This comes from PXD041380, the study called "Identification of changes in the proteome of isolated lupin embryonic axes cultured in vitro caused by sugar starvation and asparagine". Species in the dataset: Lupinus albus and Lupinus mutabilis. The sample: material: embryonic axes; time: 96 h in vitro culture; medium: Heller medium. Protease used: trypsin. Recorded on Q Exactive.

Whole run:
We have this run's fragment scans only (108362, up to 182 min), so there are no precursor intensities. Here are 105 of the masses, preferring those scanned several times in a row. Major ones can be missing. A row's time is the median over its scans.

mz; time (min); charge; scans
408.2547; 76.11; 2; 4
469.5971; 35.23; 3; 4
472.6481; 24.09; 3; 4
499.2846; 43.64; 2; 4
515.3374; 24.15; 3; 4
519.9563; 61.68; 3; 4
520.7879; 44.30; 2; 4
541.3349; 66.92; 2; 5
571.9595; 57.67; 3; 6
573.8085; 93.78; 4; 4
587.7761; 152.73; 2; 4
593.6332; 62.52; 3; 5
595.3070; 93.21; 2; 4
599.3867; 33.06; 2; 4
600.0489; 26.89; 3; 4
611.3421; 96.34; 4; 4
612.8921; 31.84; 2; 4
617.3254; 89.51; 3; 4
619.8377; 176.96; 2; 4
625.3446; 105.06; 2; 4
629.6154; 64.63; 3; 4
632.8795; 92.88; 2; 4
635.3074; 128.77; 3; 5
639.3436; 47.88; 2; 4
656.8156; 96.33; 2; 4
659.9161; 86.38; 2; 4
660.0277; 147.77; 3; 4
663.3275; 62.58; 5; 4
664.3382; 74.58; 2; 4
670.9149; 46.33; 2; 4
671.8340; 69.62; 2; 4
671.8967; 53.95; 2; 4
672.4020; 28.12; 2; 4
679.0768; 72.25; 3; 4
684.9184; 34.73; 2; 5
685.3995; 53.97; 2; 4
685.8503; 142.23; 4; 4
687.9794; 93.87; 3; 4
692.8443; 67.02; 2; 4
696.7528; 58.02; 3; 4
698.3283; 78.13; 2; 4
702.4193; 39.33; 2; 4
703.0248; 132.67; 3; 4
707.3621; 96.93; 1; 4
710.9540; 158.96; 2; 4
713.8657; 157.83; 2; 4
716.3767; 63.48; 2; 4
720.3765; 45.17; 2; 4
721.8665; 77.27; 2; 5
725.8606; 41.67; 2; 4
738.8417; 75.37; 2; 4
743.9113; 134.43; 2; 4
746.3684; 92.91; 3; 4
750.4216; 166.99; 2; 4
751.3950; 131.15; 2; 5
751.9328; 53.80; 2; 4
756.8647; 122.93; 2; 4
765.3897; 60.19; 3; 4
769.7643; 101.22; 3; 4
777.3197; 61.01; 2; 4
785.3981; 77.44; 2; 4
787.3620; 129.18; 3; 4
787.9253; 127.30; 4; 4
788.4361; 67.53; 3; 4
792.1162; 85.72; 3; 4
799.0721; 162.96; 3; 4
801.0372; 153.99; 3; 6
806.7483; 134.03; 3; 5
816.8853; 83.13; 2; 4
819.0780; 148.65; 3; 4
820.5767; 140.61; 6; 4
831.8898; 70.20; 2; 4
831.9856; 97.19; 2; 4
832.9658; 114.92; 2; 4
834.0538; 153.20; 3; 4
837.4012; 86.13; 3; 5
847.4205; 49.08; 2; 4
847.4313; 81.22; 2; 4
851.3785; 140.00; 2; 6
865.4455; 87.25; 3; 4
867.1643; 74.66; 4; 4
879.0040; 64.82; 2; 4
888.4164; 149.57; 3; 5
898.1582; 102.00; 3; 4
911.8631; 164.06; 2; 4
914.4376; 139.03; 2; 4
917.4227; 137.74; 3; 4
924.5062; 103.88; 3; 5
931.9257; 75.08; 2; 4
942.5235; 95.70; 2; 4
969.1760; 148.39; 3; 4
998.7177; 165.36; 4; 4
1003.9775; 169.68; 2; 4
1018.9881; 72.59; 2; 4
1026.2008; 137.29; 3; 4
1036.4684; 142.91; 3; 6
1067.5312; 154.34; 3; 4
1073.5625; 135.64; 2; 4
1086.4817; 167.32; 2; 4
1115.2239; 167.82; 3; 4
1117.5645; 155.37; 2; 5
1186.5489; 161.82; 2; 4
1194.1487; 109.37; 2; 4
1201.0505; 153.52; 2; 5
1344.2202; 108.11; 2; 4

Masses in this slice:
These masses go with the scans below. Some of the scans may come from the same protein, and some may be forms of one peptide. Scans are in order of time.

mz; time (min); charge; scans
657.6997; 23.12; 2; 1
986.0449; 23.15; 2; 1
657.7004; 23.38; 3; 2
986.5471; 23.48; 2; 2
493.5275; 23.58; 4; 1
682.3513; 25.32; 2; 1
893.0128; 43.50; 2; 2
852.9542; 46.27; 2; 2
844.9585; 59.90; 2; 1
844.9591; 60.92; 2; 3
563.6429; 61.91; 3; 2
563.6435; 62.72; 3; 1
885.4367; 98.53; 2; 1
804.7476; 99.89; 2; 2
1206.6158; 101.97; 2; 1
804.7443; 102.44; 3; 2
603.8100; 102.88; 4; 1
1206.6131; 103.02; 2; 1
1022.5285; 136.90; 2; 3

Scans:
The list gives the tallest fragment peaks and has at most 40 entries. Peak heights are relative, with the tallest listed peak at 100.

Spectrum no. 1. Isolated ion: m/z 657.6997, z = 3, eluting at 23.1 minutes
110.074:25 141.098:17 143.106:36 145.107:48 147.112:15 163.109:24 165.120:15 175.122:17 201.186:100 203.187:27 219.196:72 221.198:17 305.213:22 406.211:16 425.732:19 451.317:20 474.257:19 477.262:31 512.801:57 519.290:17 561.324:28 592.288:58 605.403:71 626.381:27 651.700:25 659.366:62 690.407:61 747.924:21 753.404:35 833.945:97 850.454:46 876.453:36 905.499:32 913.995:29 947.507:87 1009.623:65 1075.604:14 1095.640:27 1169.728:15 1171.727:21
Top candidate: [+304.2054]-GDDK[+304.2054]PPPHLGSSR
Assignment confidence: secure
Close rivals: none
Labelled peaks:
  947.507 y9
  690.407 y10++
  592.288 b3
  512.801 b4++
  850.454 y8
  753.404 y7
  477.262 b2
  561.324 b5++
  110.074 Imm-H
  651.700 p-H2O+++
  305.213 tag ion
  747.924 y11++
  425.732 y8++
  474.257 y9++
  175.122 y1
  519.290 y5

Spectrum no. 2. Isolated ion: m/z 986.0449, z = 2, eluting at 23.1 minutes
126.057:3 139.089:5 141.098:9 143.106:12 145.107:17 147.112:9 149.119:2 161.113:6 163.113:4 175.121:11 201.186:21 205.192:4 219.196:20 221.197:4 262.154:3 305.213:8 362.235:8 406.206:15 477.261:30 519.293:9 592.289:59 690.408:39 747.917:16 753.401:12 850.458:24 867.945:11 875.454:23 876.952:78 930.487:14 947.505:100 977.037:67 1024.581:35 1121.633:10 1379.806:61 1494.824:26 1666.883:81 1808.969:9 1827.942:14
The same neutral mass as scan 1, at another charge and at about the same time. Shared peaks include that scan's b3, y1, y5, y7, y8, y9, y10++ and y11++.
Top candidate: [+304.2054]-GDDK[+304.2054]PPPHLGSSR
Assignment confidence: secure
Close rivals: none
Labelled peaks:
  947.505 y9
  977.037 p-H2O++
  1379.806 y10
  592.289 b3
  690.408 y10++
  1024.581 b4
  477.261 b2
  1494.824 y11
  850.458 y8
  747.917 y11++
  406.206 y4
  930.487 y9-NH3
  753.401 y7
  175.121 y1
  1121.633 b5
  519.293 y5
  305.213 tag ion
  362.235 b1
  262.154 y2

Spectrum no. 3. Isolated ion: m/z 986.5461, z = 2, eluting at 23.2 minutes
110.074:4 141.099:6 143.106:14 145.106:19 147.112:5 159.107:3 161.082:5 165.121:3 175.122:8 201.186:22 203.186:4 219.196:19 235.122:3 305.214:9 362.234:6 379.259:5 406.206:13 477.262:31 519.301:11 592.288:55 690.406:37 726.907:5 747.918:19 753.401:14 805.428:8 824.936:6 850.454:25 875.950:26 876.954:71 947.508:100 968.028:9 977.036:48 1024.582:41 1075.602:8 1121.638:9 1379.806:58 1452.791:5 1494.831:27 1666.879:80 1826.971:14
Top candidate: [+304.2054]-GDDK[+304.2054]PPPHLGSSR selected as M+1
Assignment confidence: secure
Close rivals: none
Labelled peaks:
  947.508 y9
  1379.806 y10
  592.288 b3
  977.036 p-H2O++
  1024.582 b4
  690.406 y10++
  477.262 b2
  1494.831 y11
  850.454 y8
  747.918 y11++
  753.401 y7
  406.206 y4
  305.214 tag ion
  1121.638 b5
  175.122 y1
  805.428 y12++
  362.234 b1
  726.907 b8++

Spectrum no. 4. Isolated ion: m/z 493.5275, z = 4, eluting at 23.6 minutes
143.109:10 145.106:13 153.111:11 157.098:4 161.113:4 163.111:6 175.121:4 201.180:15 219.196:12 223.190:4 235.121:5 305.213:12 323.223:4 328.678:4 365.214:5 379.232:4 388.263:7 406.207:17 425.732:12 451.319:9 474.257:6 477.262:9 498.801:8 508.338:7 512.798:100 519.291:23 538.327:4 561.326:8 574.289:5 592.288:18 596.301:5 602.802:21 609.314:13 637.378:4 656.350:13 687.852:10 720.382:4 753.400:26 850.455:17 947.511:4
The same neutral mass as scan 1, at another charge and at about the same time. Recurring here: scan 1's b5++, y1, y5, y7, y8, y8++, y9 and y9++.
Top candidate: [+304.2054]-GDDK[+304.2054]PPPHLGSSR
Assignment confidence: secure
Close rivals: none
Labelled peaks:
  512.798 b4++
  753.400 y7
  519.291 y5
  592.288 b3
  406.207 y4
  850.455 y8
  656.350 y6
  305.213 tag ion
  425.732 y8++
  477.262 b2
  561.326 b5++
  474.257 y9++
  574.289 b3-H2O
  235.121 internal-PH
  947.511 y9
  175.121 y1
  328.678 y6++

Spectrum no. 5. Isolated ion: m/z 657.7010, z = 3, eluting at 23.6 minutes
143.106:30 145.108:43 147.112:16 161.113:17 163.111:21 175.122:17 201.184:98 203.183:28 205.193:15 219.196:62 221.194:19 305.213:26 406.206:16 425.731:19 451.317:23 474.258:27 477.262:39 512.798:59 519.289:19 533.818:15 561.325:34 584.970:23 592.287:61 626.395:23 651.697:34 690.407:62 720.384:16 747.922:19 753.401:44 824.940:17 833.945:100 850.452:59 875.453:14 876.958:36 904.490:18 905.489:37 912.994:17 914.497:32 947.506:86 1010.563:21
The same neutral mass as scan 4, at another charge and at about the same time. The peaks in common include that scan's y1, y4, y5, y7, y8, y8++, y9 and y9++.
Top candidate: [+304.2054]-GDDK[+304.2054]PPPHLGSSR
Assignment confidence: secure
Close rivals: none
Labelled peaks:
  947.506 y9
  690.407 y10++
  592.287 b3
  850.452 y8
  512.798 b4++
  753.401 y7
  477.262 b2
  561.325 b5++
  651.697 p-H2O+++
  474.258 y9++
  305.213 tag ion
  425.731 y8++
  747.922 y11++
  519.289 y5
  175.122 y1
  406.206 y4

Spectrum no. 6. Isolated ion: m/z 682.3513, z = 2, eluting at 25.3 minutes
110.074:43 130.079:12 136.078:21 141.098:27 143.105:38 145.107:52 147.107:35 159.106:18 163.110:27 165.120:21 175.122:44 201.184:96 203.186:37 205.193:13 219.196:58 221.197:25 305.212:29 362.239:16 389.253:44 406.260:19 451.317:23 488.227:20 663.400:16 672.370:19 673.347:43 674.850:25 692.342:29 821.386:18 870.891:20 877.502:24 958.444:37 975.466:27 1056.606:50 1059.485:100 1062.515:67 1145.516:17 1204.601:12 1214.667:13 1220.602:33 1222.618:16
Top candidate: [+304.2054]-THEGMDLTR
Assignment confidence: secure
Close rivals: none
Labelled peaks:
  175.122 y1
  389.253 y3
  673.347 p-H2O++
  110.074 Imm-H
  958.444 y8
  305.212 tag ion
  692.342 y6
  975.466 b6
  488.227 b6++
  406.260 b1
  672.370 b3
  821.386 y7

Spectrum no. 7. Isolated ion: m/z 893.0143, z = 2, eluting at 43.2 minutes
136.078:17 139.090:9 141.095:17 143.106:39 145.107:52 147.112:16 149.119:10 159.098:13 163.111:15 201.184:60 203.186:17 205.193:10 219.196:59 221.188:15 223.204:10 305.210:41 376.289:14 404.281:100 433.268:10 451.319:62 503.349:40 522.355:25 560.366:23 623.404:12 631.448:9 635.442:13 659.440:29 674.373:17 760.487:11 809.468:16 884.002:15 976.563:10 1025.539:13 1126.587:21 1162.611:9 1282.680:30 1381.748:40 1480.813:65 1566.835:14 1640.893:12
Top candidate: [+304.2054]-VVGVTSEGETAK[+304.2054]
Assignment confidence: secure
Close rivals: none
Labelled peaks:
  404.281 b1
  451.319 y1
  305.210 tag ion
  503.349 b2
  1381.748 y11
  1282.680 y10
  659.440 b4
  522.355 y2
  560.366 b3
  1126.587 y8
  809.468 y5
  884.002 p-H2O++
  376.289 a1
  1025.539 y7
  623.404 y3
  760.487 b5
  976.563 b7
  631.448 a4

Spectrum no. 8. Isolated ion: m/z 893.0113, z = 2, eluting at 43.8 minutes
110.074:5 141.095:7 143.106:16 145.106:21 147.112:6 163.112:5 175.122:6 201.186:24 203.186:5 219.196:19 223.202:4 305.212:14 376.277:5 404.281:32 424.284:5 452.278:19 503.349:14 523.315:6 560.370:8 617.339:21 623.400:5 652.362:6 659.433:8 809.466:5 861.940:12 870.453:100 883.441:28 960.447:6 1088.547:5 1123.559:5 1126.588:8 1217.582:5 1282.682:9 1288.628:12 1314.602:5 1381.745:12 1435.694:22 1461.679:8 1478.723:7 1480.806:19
Same precursor as scan 7. The peaks in common include scan 7's b2, b3, b4, y3, y5, y8, y10 and y11.
Top candidate: [+304.2054]-VVGVTSEGETAK[+304.2054]
Assignment confidence: secure
Close rivals: none
Labelled peaks:
  404.281 b1
  305.212 tag ion
  503.349 b2
  1381.745 y11
  1282.682 y10
  659.433 b4
  560.370 b3
  1126.588 y8
  623.400 y3
  809.466 y5

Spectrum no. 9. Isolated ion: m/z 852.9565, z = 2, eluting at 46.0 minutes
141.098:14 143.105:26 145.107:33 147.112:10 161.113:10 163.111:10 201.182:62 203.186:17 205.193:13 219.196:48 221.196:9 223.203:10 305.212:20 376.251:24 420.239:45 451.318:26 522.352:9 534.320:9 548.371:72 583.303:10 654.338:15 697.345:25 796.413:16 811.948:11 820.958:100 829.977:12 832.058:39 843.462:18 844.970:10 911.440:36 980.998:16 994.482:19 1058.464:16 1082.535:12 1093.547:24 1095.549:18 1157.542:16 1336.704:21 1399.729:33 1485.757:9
Top candidate: [+304.2054]-DYNVDM[+15.9949]VPK[+304.2054]
Assignment confidence: secure
Close rivals: none
Labelled peaks:
  820.958 p-CH4SO++
  548.371 y2
  420.239 b1
  911.440 b5
  451.318 y1
  697.345 b3
  1093.547 b7-CH4SO
  305.212 tag ion
  994.482 b6-CH4SO
  1157.542 b7
  796.413 b4
  583.303 b2

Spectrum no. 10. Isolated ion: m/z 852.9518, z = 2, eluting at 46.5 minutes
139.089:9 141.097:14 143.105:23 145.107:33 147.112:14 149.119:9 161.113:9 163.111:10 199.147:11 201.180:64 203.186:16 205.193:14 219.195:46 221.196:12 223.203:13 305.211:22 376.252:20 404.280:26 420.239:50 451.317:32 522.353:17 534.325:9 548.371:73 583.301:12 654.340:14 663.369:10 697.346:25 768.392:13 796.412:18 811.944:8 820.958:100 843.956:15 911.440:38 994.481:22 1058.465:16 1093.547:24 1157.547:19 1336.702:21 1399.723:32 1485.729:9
The same precursor as scan 9. Recurring here: scan 9's b1, b2, b3, b4, b5, b7, y1 and y2.
Top candidate: [+304.2054]-DYNVDM[+15.9949]VPK[+304.2054]
Assignment confidence: probable
Close rivals: none
Labelled peaks:
  820.958 p-CH4SO++
  548.371 y2
  420.239 b1
  911.440 b5
  451.317 y1
  697.346 b3
  1093.547 b7-CH4SO
  305.211 tag ion
  994.481 b6-CH4SO
  1157.547 b7
  796.412 b4
  1058.465 b6
  843.956 p-H2O++
  583.301 b2

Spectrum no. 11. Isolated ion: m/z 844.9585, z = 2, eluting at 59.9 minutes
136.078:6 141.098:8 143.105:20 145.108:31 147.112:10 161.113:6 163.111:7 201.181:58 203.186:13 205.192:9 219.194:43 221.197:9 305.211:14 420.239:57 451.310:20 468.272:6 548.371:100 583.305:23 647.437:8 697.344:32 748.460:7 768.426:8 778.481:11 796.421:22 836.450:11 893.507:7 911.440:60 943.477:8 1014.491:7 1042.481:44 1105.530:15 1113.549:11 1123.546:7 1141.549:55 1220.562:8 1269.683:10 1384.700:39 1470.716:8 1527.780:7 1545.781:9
Relative to scan 10, this peptide measures about 15.99 Da lighter. Recurring here: that scan's b1, b2, b3, b4, b5 and y2. Shifted by that mass: scan 10's b6 to 1042.481, b7 to 1141.549.
Top candidate: [+304.2054]-DYNVDMVPK[+304.2054]
Assignment confidence: secure
Close rivals: none
Labelled peaks:
  548.371 y2
  911.440 b5
  420.239 b1
  1141.549 b7
  1042.481 b6
  697.344 b3
  583.305 b2
  796.421 b4
  305.211 tag ion
  1113.549 a7
  778.481 y4
  836.450 p-NH3++
  1269.683 y8
  647.437 y3
  1123.546 b7-H2O
  1014.491 a6
  893.507 y5
  136.078 Imm-Y

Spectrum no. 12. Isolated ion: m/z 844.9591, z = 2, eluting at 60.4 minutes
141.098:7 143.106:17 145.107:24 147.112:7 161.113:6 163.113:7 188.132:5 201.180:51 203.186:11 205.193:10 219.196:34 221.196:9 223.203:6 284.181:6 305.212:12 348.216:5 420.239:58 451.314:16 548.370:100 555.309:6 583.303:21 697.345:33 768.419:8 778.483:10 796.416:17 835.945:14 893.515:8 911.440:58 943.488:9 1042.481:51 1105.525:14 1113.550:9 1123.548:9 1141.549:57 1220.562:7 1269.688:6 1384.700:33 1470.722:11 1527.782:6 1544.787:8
The same precursor as scan 11. The peaks in common include that scan's b4, b5, b6, b7, y2, y4, y5 and y8.
Top candidate: [+304.2054]-DYNVDMVPK[+304.2054]
Assignment confidence: secure
Close rivals: none
Labelled peaks:
  548.370 y2
  420.239 b1
  911.440 b5
  1141.549 b7
  1042.481 b6
  697.345 b3
  583.303 b2
  796.416 b4
  451.314 y1
  305.212 tag ion
  778.483 y4
  1123.548 b7-H2O
  1113.550 a7
  893.515 y5
  768.419 a4
  1269.688 y8
  555.309 a2

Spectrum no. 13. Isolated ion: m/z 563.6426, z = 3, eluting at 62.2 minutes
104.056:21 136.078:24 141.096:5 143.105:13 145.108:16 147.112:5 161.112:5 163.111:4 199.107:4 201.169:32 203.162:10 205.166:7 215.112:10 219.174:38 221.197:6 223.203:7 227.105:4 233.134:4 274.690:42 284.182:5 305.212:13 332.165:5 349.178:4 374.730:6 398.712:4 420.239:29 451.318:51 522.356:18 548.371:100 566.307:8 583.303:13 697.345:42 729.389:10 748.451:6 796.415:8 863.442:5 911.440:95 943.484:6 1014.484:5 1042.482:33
The same neutral mass as scan 12, in a different charge state, but 2 min later. Shared peaks include that scan's b1, b2, b3, b4, b5, b6, y1 and y2.
Top candidate: [+304.2054]-DYNVDMVPK[+304.2054]
Assignment confidence: secure
Close rivals: none
Labelled peaks:
  548.371 y2
  911.440 b5
  451.318 y1
  274.690 y2++
  697.345 b3
  1042.482 b6
  420.239 b1
  136.078 Imm-Y
  583.303 b2
  305.212 tag ion
  796.415 b4
  1014.484 a6

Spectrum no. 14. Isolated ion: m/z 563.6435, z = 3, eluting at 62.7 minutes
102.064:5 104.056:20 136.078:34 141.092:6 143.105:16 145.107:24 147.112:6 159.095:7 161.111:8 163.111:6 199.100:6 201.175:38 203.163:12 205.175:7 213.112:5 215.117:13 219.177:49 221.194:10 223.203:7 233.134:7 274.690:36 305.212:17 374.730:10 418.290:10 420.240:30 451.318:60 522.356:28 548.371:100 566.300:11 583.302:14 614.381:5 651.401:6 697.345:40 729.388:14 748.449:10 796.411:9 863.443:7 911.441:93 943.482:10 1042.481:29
The same precursor as scan 13. Recurring here: that scan's b2, b3, b4, b5, b6, y1, y2 and y2++.
Top candidate: [+304.2054]-DYNVDMVPK[+304.2054]
Assignment confidence: secure
Close rivals: none
Labelled peaks:
  548.371 y2
  911.441 b5
  451.318 y1
  697.345 b3
  274.690 y2++
  136.078 Imm-Y
  420.240 b1
  1042.481 b6
  305.212 tag ion
  583.302 b2
  796.411 b4

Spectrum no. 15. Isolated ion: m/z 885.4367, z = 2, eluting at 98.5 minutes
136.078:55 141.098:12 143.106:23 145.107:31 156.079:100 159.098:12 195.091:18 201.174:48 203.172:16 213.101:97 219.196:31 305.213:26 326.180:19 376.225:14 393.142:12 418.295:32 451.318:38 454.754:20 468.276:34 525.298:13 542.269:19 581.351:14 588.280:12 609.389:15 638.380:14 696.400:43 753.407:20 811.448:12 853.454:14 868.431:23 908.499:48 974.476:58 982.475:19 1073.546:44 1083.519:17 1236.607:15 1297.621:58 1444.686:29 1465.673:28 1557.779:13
Top candidate: [+304.2054]-YGLDDNTVDFIGH
Assignment confidence: secure
Close rivals: none
Labelled peaks:
  156.079 y1
  213.101 y2
  1297.621 b9
  136.078 Imm-Y
  468.276 b1
  1444.686 b10
  305.213 tag ion
  868.431 b5
  753.407 b4
  326.180 y3
  982.475 b6
  1083.519 b7
  638.380 b3
  1557.779 b11
  525.298 b2
  588.280 y5

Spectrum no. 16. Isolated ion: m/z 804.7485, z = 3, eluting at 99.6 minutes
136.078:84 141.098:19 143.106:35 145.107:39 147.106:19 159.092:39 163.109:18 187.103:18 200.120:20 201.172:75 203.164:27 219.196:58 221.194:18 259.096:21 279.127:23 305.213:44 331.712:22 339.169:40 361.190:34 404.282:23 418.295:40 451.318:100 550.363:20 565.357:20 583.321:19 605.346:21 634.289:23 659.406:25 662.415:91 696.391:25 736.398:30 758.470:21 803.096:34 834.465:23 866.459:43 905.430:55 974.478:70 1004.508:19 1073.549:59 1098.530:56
Top candidate: [+304.2054]-IYDYDVYNDLGNPDK[+304.2054]
Assignment confidence: probable
Close rivals: none
Labelled peaks:
  451.318 y1
  136.078 Imm-Y
  974.478 b5
  1073.549 b6
  305.213 tag ion
  418.295 b1
  696.391 b3
  834.465 y5

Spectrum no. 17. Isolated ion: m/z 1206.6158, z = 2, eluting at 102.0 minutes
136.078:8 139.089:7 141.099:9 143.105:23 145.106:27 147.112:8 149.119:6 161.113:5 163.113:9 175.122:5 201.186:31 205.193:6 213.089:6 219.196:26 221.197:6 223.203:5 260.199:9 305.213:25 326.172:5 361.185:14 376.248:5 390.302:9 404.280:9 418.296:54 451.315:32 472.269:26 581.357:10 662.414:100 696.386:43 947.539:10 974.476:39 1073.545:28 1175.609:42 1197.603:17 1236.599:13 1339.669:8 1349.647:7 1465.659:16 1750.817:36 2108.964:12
Same neutral mass as scan 16, in a different charge state, but 2 min later. Recurring here: scan 16's b1, b3, b5, b6 and y1.
Top candidate: [+304.2054]-IYDYDVYNDLGNPDK[+304.2054]
Assignment confidence: secure
Close rivals: none
Labelled peaks:
  418.296 b1
  696.386 b3
  974.476 b5
  451.315 y1
  1073.545 b6
  305.213 tag ion
  1197.603 p-H2O++
  1465.659 b9
  1236.599 b7
  581.357 b2
  947.539 y6
  390.302 a1
  1339.669 y9
  136.078 Imm-Y

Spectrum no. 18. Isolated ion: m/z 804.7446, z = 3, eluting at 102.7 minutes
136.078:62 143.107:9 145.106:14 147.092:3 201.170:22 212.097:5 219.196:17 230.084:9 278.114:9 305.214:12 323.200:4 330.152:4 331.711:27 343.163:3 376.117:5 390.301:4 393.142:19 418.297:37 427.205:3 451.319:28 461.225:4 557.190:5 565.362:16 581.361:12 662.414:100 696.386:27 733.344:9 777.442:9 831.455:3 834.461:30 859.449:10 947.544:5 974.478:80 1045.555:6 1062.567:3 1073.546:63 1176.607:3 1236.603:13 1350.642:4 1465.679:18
Same neutral mass as scan 17, at another charge. Recurring here: that scan's b2, b3, b5, b6, b7, b9, y1 and y6.
Top candidate: [+304.2054]-IYDYDVYNDLGNPDK[+304.2054]
Assignment confidence: secure
Close rivals: none
Labelled peaks:
  974.478 b5
  1073.546 b6
  136.078 Imm-Y
  418.297 b1
  834.461 y5
  451.319 y1
  696.386 b3
  393.142 internal-YND
  1465.679 b9
  1236.603 b7
  581.361 b2
  305.214 tag ion
  859.449 b4
  278.114 internal-YN
  777.442 y4
  1045.555 y7-NH3
  947.544 y6
  557.190 internal-YDYD
  390.301 a1
  1350.642 b8
  323.200 y3-H2O++
  343.163 internal-NDL
  1062.567 y7
  1176.607 y8
  831.455 a4

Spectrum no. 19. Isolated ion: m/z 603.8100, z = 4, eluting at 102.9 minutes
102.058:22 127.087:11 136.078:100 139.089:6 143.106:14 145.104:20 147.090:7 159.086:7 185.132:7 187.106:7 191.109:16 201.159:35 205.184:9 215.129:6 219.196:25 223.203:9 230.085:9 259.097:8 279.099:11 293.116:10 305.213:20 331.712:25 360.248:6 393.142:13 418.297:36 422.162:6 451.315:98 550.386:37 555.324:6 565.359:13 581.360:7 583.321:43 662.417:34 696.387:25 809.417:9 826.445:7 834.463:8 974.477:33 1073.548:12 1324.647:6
Same neutral mass as scan 18, in a different charge state and at about the same time. The peaks in common include scan 18's b1, b2, b3, b5, b6, y1 and y5.
Top candidate: [+304.2054]-IYDYDVYNDLGNPDK[+304.2054]
Assignment confidence: secure
Close rivals: none
Labelled peaks:
  136.078 Imm-Y
  451.315 y1
  418.297 b1
  974.477 b5
  696.387 b3
  305.213 tag ion
  393.142 internal-YND
  1073.548 b6
  279.099 internal-YD
  834.463 y5
  581.360 b2

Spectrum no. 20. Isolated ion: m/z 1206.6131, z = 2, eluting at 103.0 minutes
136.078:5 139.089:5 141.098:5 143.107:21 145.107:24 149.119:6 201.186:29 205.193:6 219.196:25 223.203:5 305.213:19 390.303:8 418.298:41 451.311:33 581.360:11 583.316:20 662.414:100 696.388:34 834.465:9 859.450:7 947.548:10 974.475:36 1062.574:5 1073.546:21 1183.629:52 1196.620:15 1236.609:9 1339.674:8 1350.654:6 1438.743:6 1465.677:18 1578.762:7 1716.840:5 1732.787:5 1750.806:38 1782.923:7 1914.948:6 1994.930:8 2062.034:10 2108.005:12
Same neutral mass as scan 18, in a different charge state and at about the same time. The peaks in common include scan 18's b5, b6, b7, b8, b9, y5, y6 and y7.
Top candidate: [+304.2054]-IYDYDVYNDLGNPDK[+304.2054]
Assignment confidence: secure
Close rivals: none
Labelled peaks:
  418.298 b1
  974.475 b5
  696.388 b3
  1073.546 b6
  305.213 tag ion
  1465.677 b9
  581.360 b2
  947.548 y6
  834.465 y5
  1236.609 b7
  1994.930 y14
  390.303 a1
  1339.674 y9
  859.450 b4
  1578.762 b10
  1350.654 b8
  1438.743 y10
  136.078 Imm-Y
  1716.840 y12
  1732.787 b12-NH3
  1062.574 y7

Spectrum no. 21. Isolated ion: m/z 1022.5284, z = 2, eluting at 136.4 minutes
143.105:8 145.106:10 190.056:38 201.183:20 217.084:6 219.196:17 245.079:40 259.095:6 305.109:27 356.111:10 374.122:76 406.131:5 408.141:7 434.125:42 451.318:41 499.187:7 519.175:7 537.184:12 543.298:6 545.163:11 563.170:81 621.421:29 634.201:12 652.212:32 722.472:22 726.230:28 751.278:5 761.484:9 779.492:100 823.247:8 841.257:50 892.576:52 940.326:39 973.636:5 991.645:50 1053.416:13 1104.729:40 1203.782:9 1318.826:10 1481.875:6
Top candidate: [+42.0106]-M[+15.9949]DEEYDVIVLGTGLK[+304.2054]
Assignment confidence: secure
Close rivals: none
Labelled peaks:
  779.492 y5
  563.170 b4
  374.122 internal-DEE
  892.576 y6
  841.257 b6
  991.645 y7
  434.125 b3
  451.318 y1
  245.079 internal-DE
  1104.729 y8
  940.326 b7
  190.056 b1
  621.421 y3
  726.230 b5
  722.472 y4
  1053.416 b8
  537.184 internal-DEEY
  356.111 internal-DEE-H2O
  1318.826 y10
  761.484 y5-H2O
  823.247 b6-H2O
  408.141 internal-EYD
  217.084 internal-DE-CO
  259.095 internal-EE
  1481.875 y11
  406.131 a3
  973.636 y7-H2O

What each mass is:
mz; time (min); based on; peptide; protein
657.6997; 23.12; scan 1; [+304.2054]-GDDK[+304.2054]PPPHLGSSR; Guanosine nucleotide diphosphate dissociation inhibitor (A0A6A4PI49)
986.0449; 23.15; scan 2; [+304.2054]-GDDK[+304.2054]PPPHLGSSR; Guanosine nucleotide diphosphate dissociation inhibitor (A0A6A4PI49)
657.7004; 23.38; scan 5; [+304.2054]-GDDK[+304.2054]PPPHLGSSR; Guanosine nucleotide diphosphate dissociation inhibitor (A0A6A4PI49)
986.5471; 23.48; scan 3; [+304.2054]-GDDK[+304.2054]PPPHLGSSR selected as M+1; Guanosine nucleotide diphosphate dissociation inhibitor (A0A6A4PI49)
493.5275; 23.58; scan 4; [+304.2054]-GDDK[+304.2054]PPPHLGSSR; Guanosine nucleotide diphosphate dissociation inhibitor (A0A6A4PI49)
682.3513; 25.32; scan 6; [+304.2054]-THEGMDLTR; Guanosine nucleotide diphosphate dissociation inhibitor (A0A6A4PI49)
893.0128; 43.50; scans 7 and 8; [+304.2054]-VVGVTSEGETAK[+304.2054]; Guanosine nucleotide diphosphate dissociation inhibitor (A0A6A4PI49)
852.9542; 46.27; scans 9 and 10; [+304.2054]-DYNVDM[+15.9949]VPK[+304.2054]; Guanosine nucleotide diphosphate dissociation inhibitor (A0A6A4PI49)
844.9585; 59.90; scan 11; [+304.2054]-DYNVDMVPK[+304.2054]; Guanosine nucleotide diphosphate dissociation inhibitor (A0A6A4PI49)
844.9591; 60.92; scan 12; [+304.2054]-DYNVDMVPK[+304.2054]; Guanosine nucleotide diphosphate dissociation inhibitor (A0A6A4PI49)
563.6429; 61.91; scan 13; [+304.2054]-DYNVDMVPK[+304.2054]; Guanosine nucleotide diphosphate dissociation inhibitor (A0A6A4PI49)
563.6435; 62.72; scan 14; [+304.2054]-DYNVDMVPK[+304.2054]; Guanosine nucleotide diphosphate dissociation inhibitor (A0A6A4PI49)
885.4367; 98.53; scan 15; [+304.2054]-YGLDDNTVDFIGH; a variant or close relative of Guanosine nucleotide diphosphate dissociation inhibitor (A0A6A4PI49)
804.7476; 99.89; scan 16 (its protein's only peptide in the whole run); [+304.2054]-IYDYDVYNDLGNPDK[+304.2054]; Lipoxygenase (A0A6A4R6W8) (rests on one peptide)
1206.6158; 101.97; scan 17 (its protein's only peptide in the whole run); [+304.2054]-IYDYDVYNDLGNPDK[+304.2054]; Lipoxygenase (A0A6A4R6W8) (rests on one peptide)
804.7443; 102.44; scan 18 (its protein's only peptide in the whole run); [+304.2054]-IYDYDVYNDLGNPDK[+304.2054]; Lipoxygenase (A0A6A4R6W8) (rests on one peptide)
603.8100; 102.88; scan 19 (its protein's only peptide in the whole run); [+304.2054]-IYDYDVYNDLGNPDK[+304.2054]; Lipoxygenase (A0A6A4R6W8) (rests on one peptide)
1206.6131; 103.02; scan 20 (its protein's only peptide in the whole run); [+304.2054]-IYDYDVYNDLGNPDK[+304.2054]; Lipoxygenase (A0A6A4R6W8) (rests on one peptide)
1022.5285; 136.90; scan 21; [+42.0106]-M[+15.9949]DEEYDVIVLGTGLK[+304.2054]; Guanosine nucleotide diphosphate dissociation inhibitor (A0A6A4PI49)

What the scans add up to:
- Scans 1, 2, 3, 4, 5, 6, 7, 8, 9, 10, 11, 12, 13, 14, 15 and 21: 6 peptides of Guanosine nucleotide diphosphate dissociation inhibitor (Lalb_Chr13g0295601, A0A6A4PI49, Lupinus albus) or of its close relatives.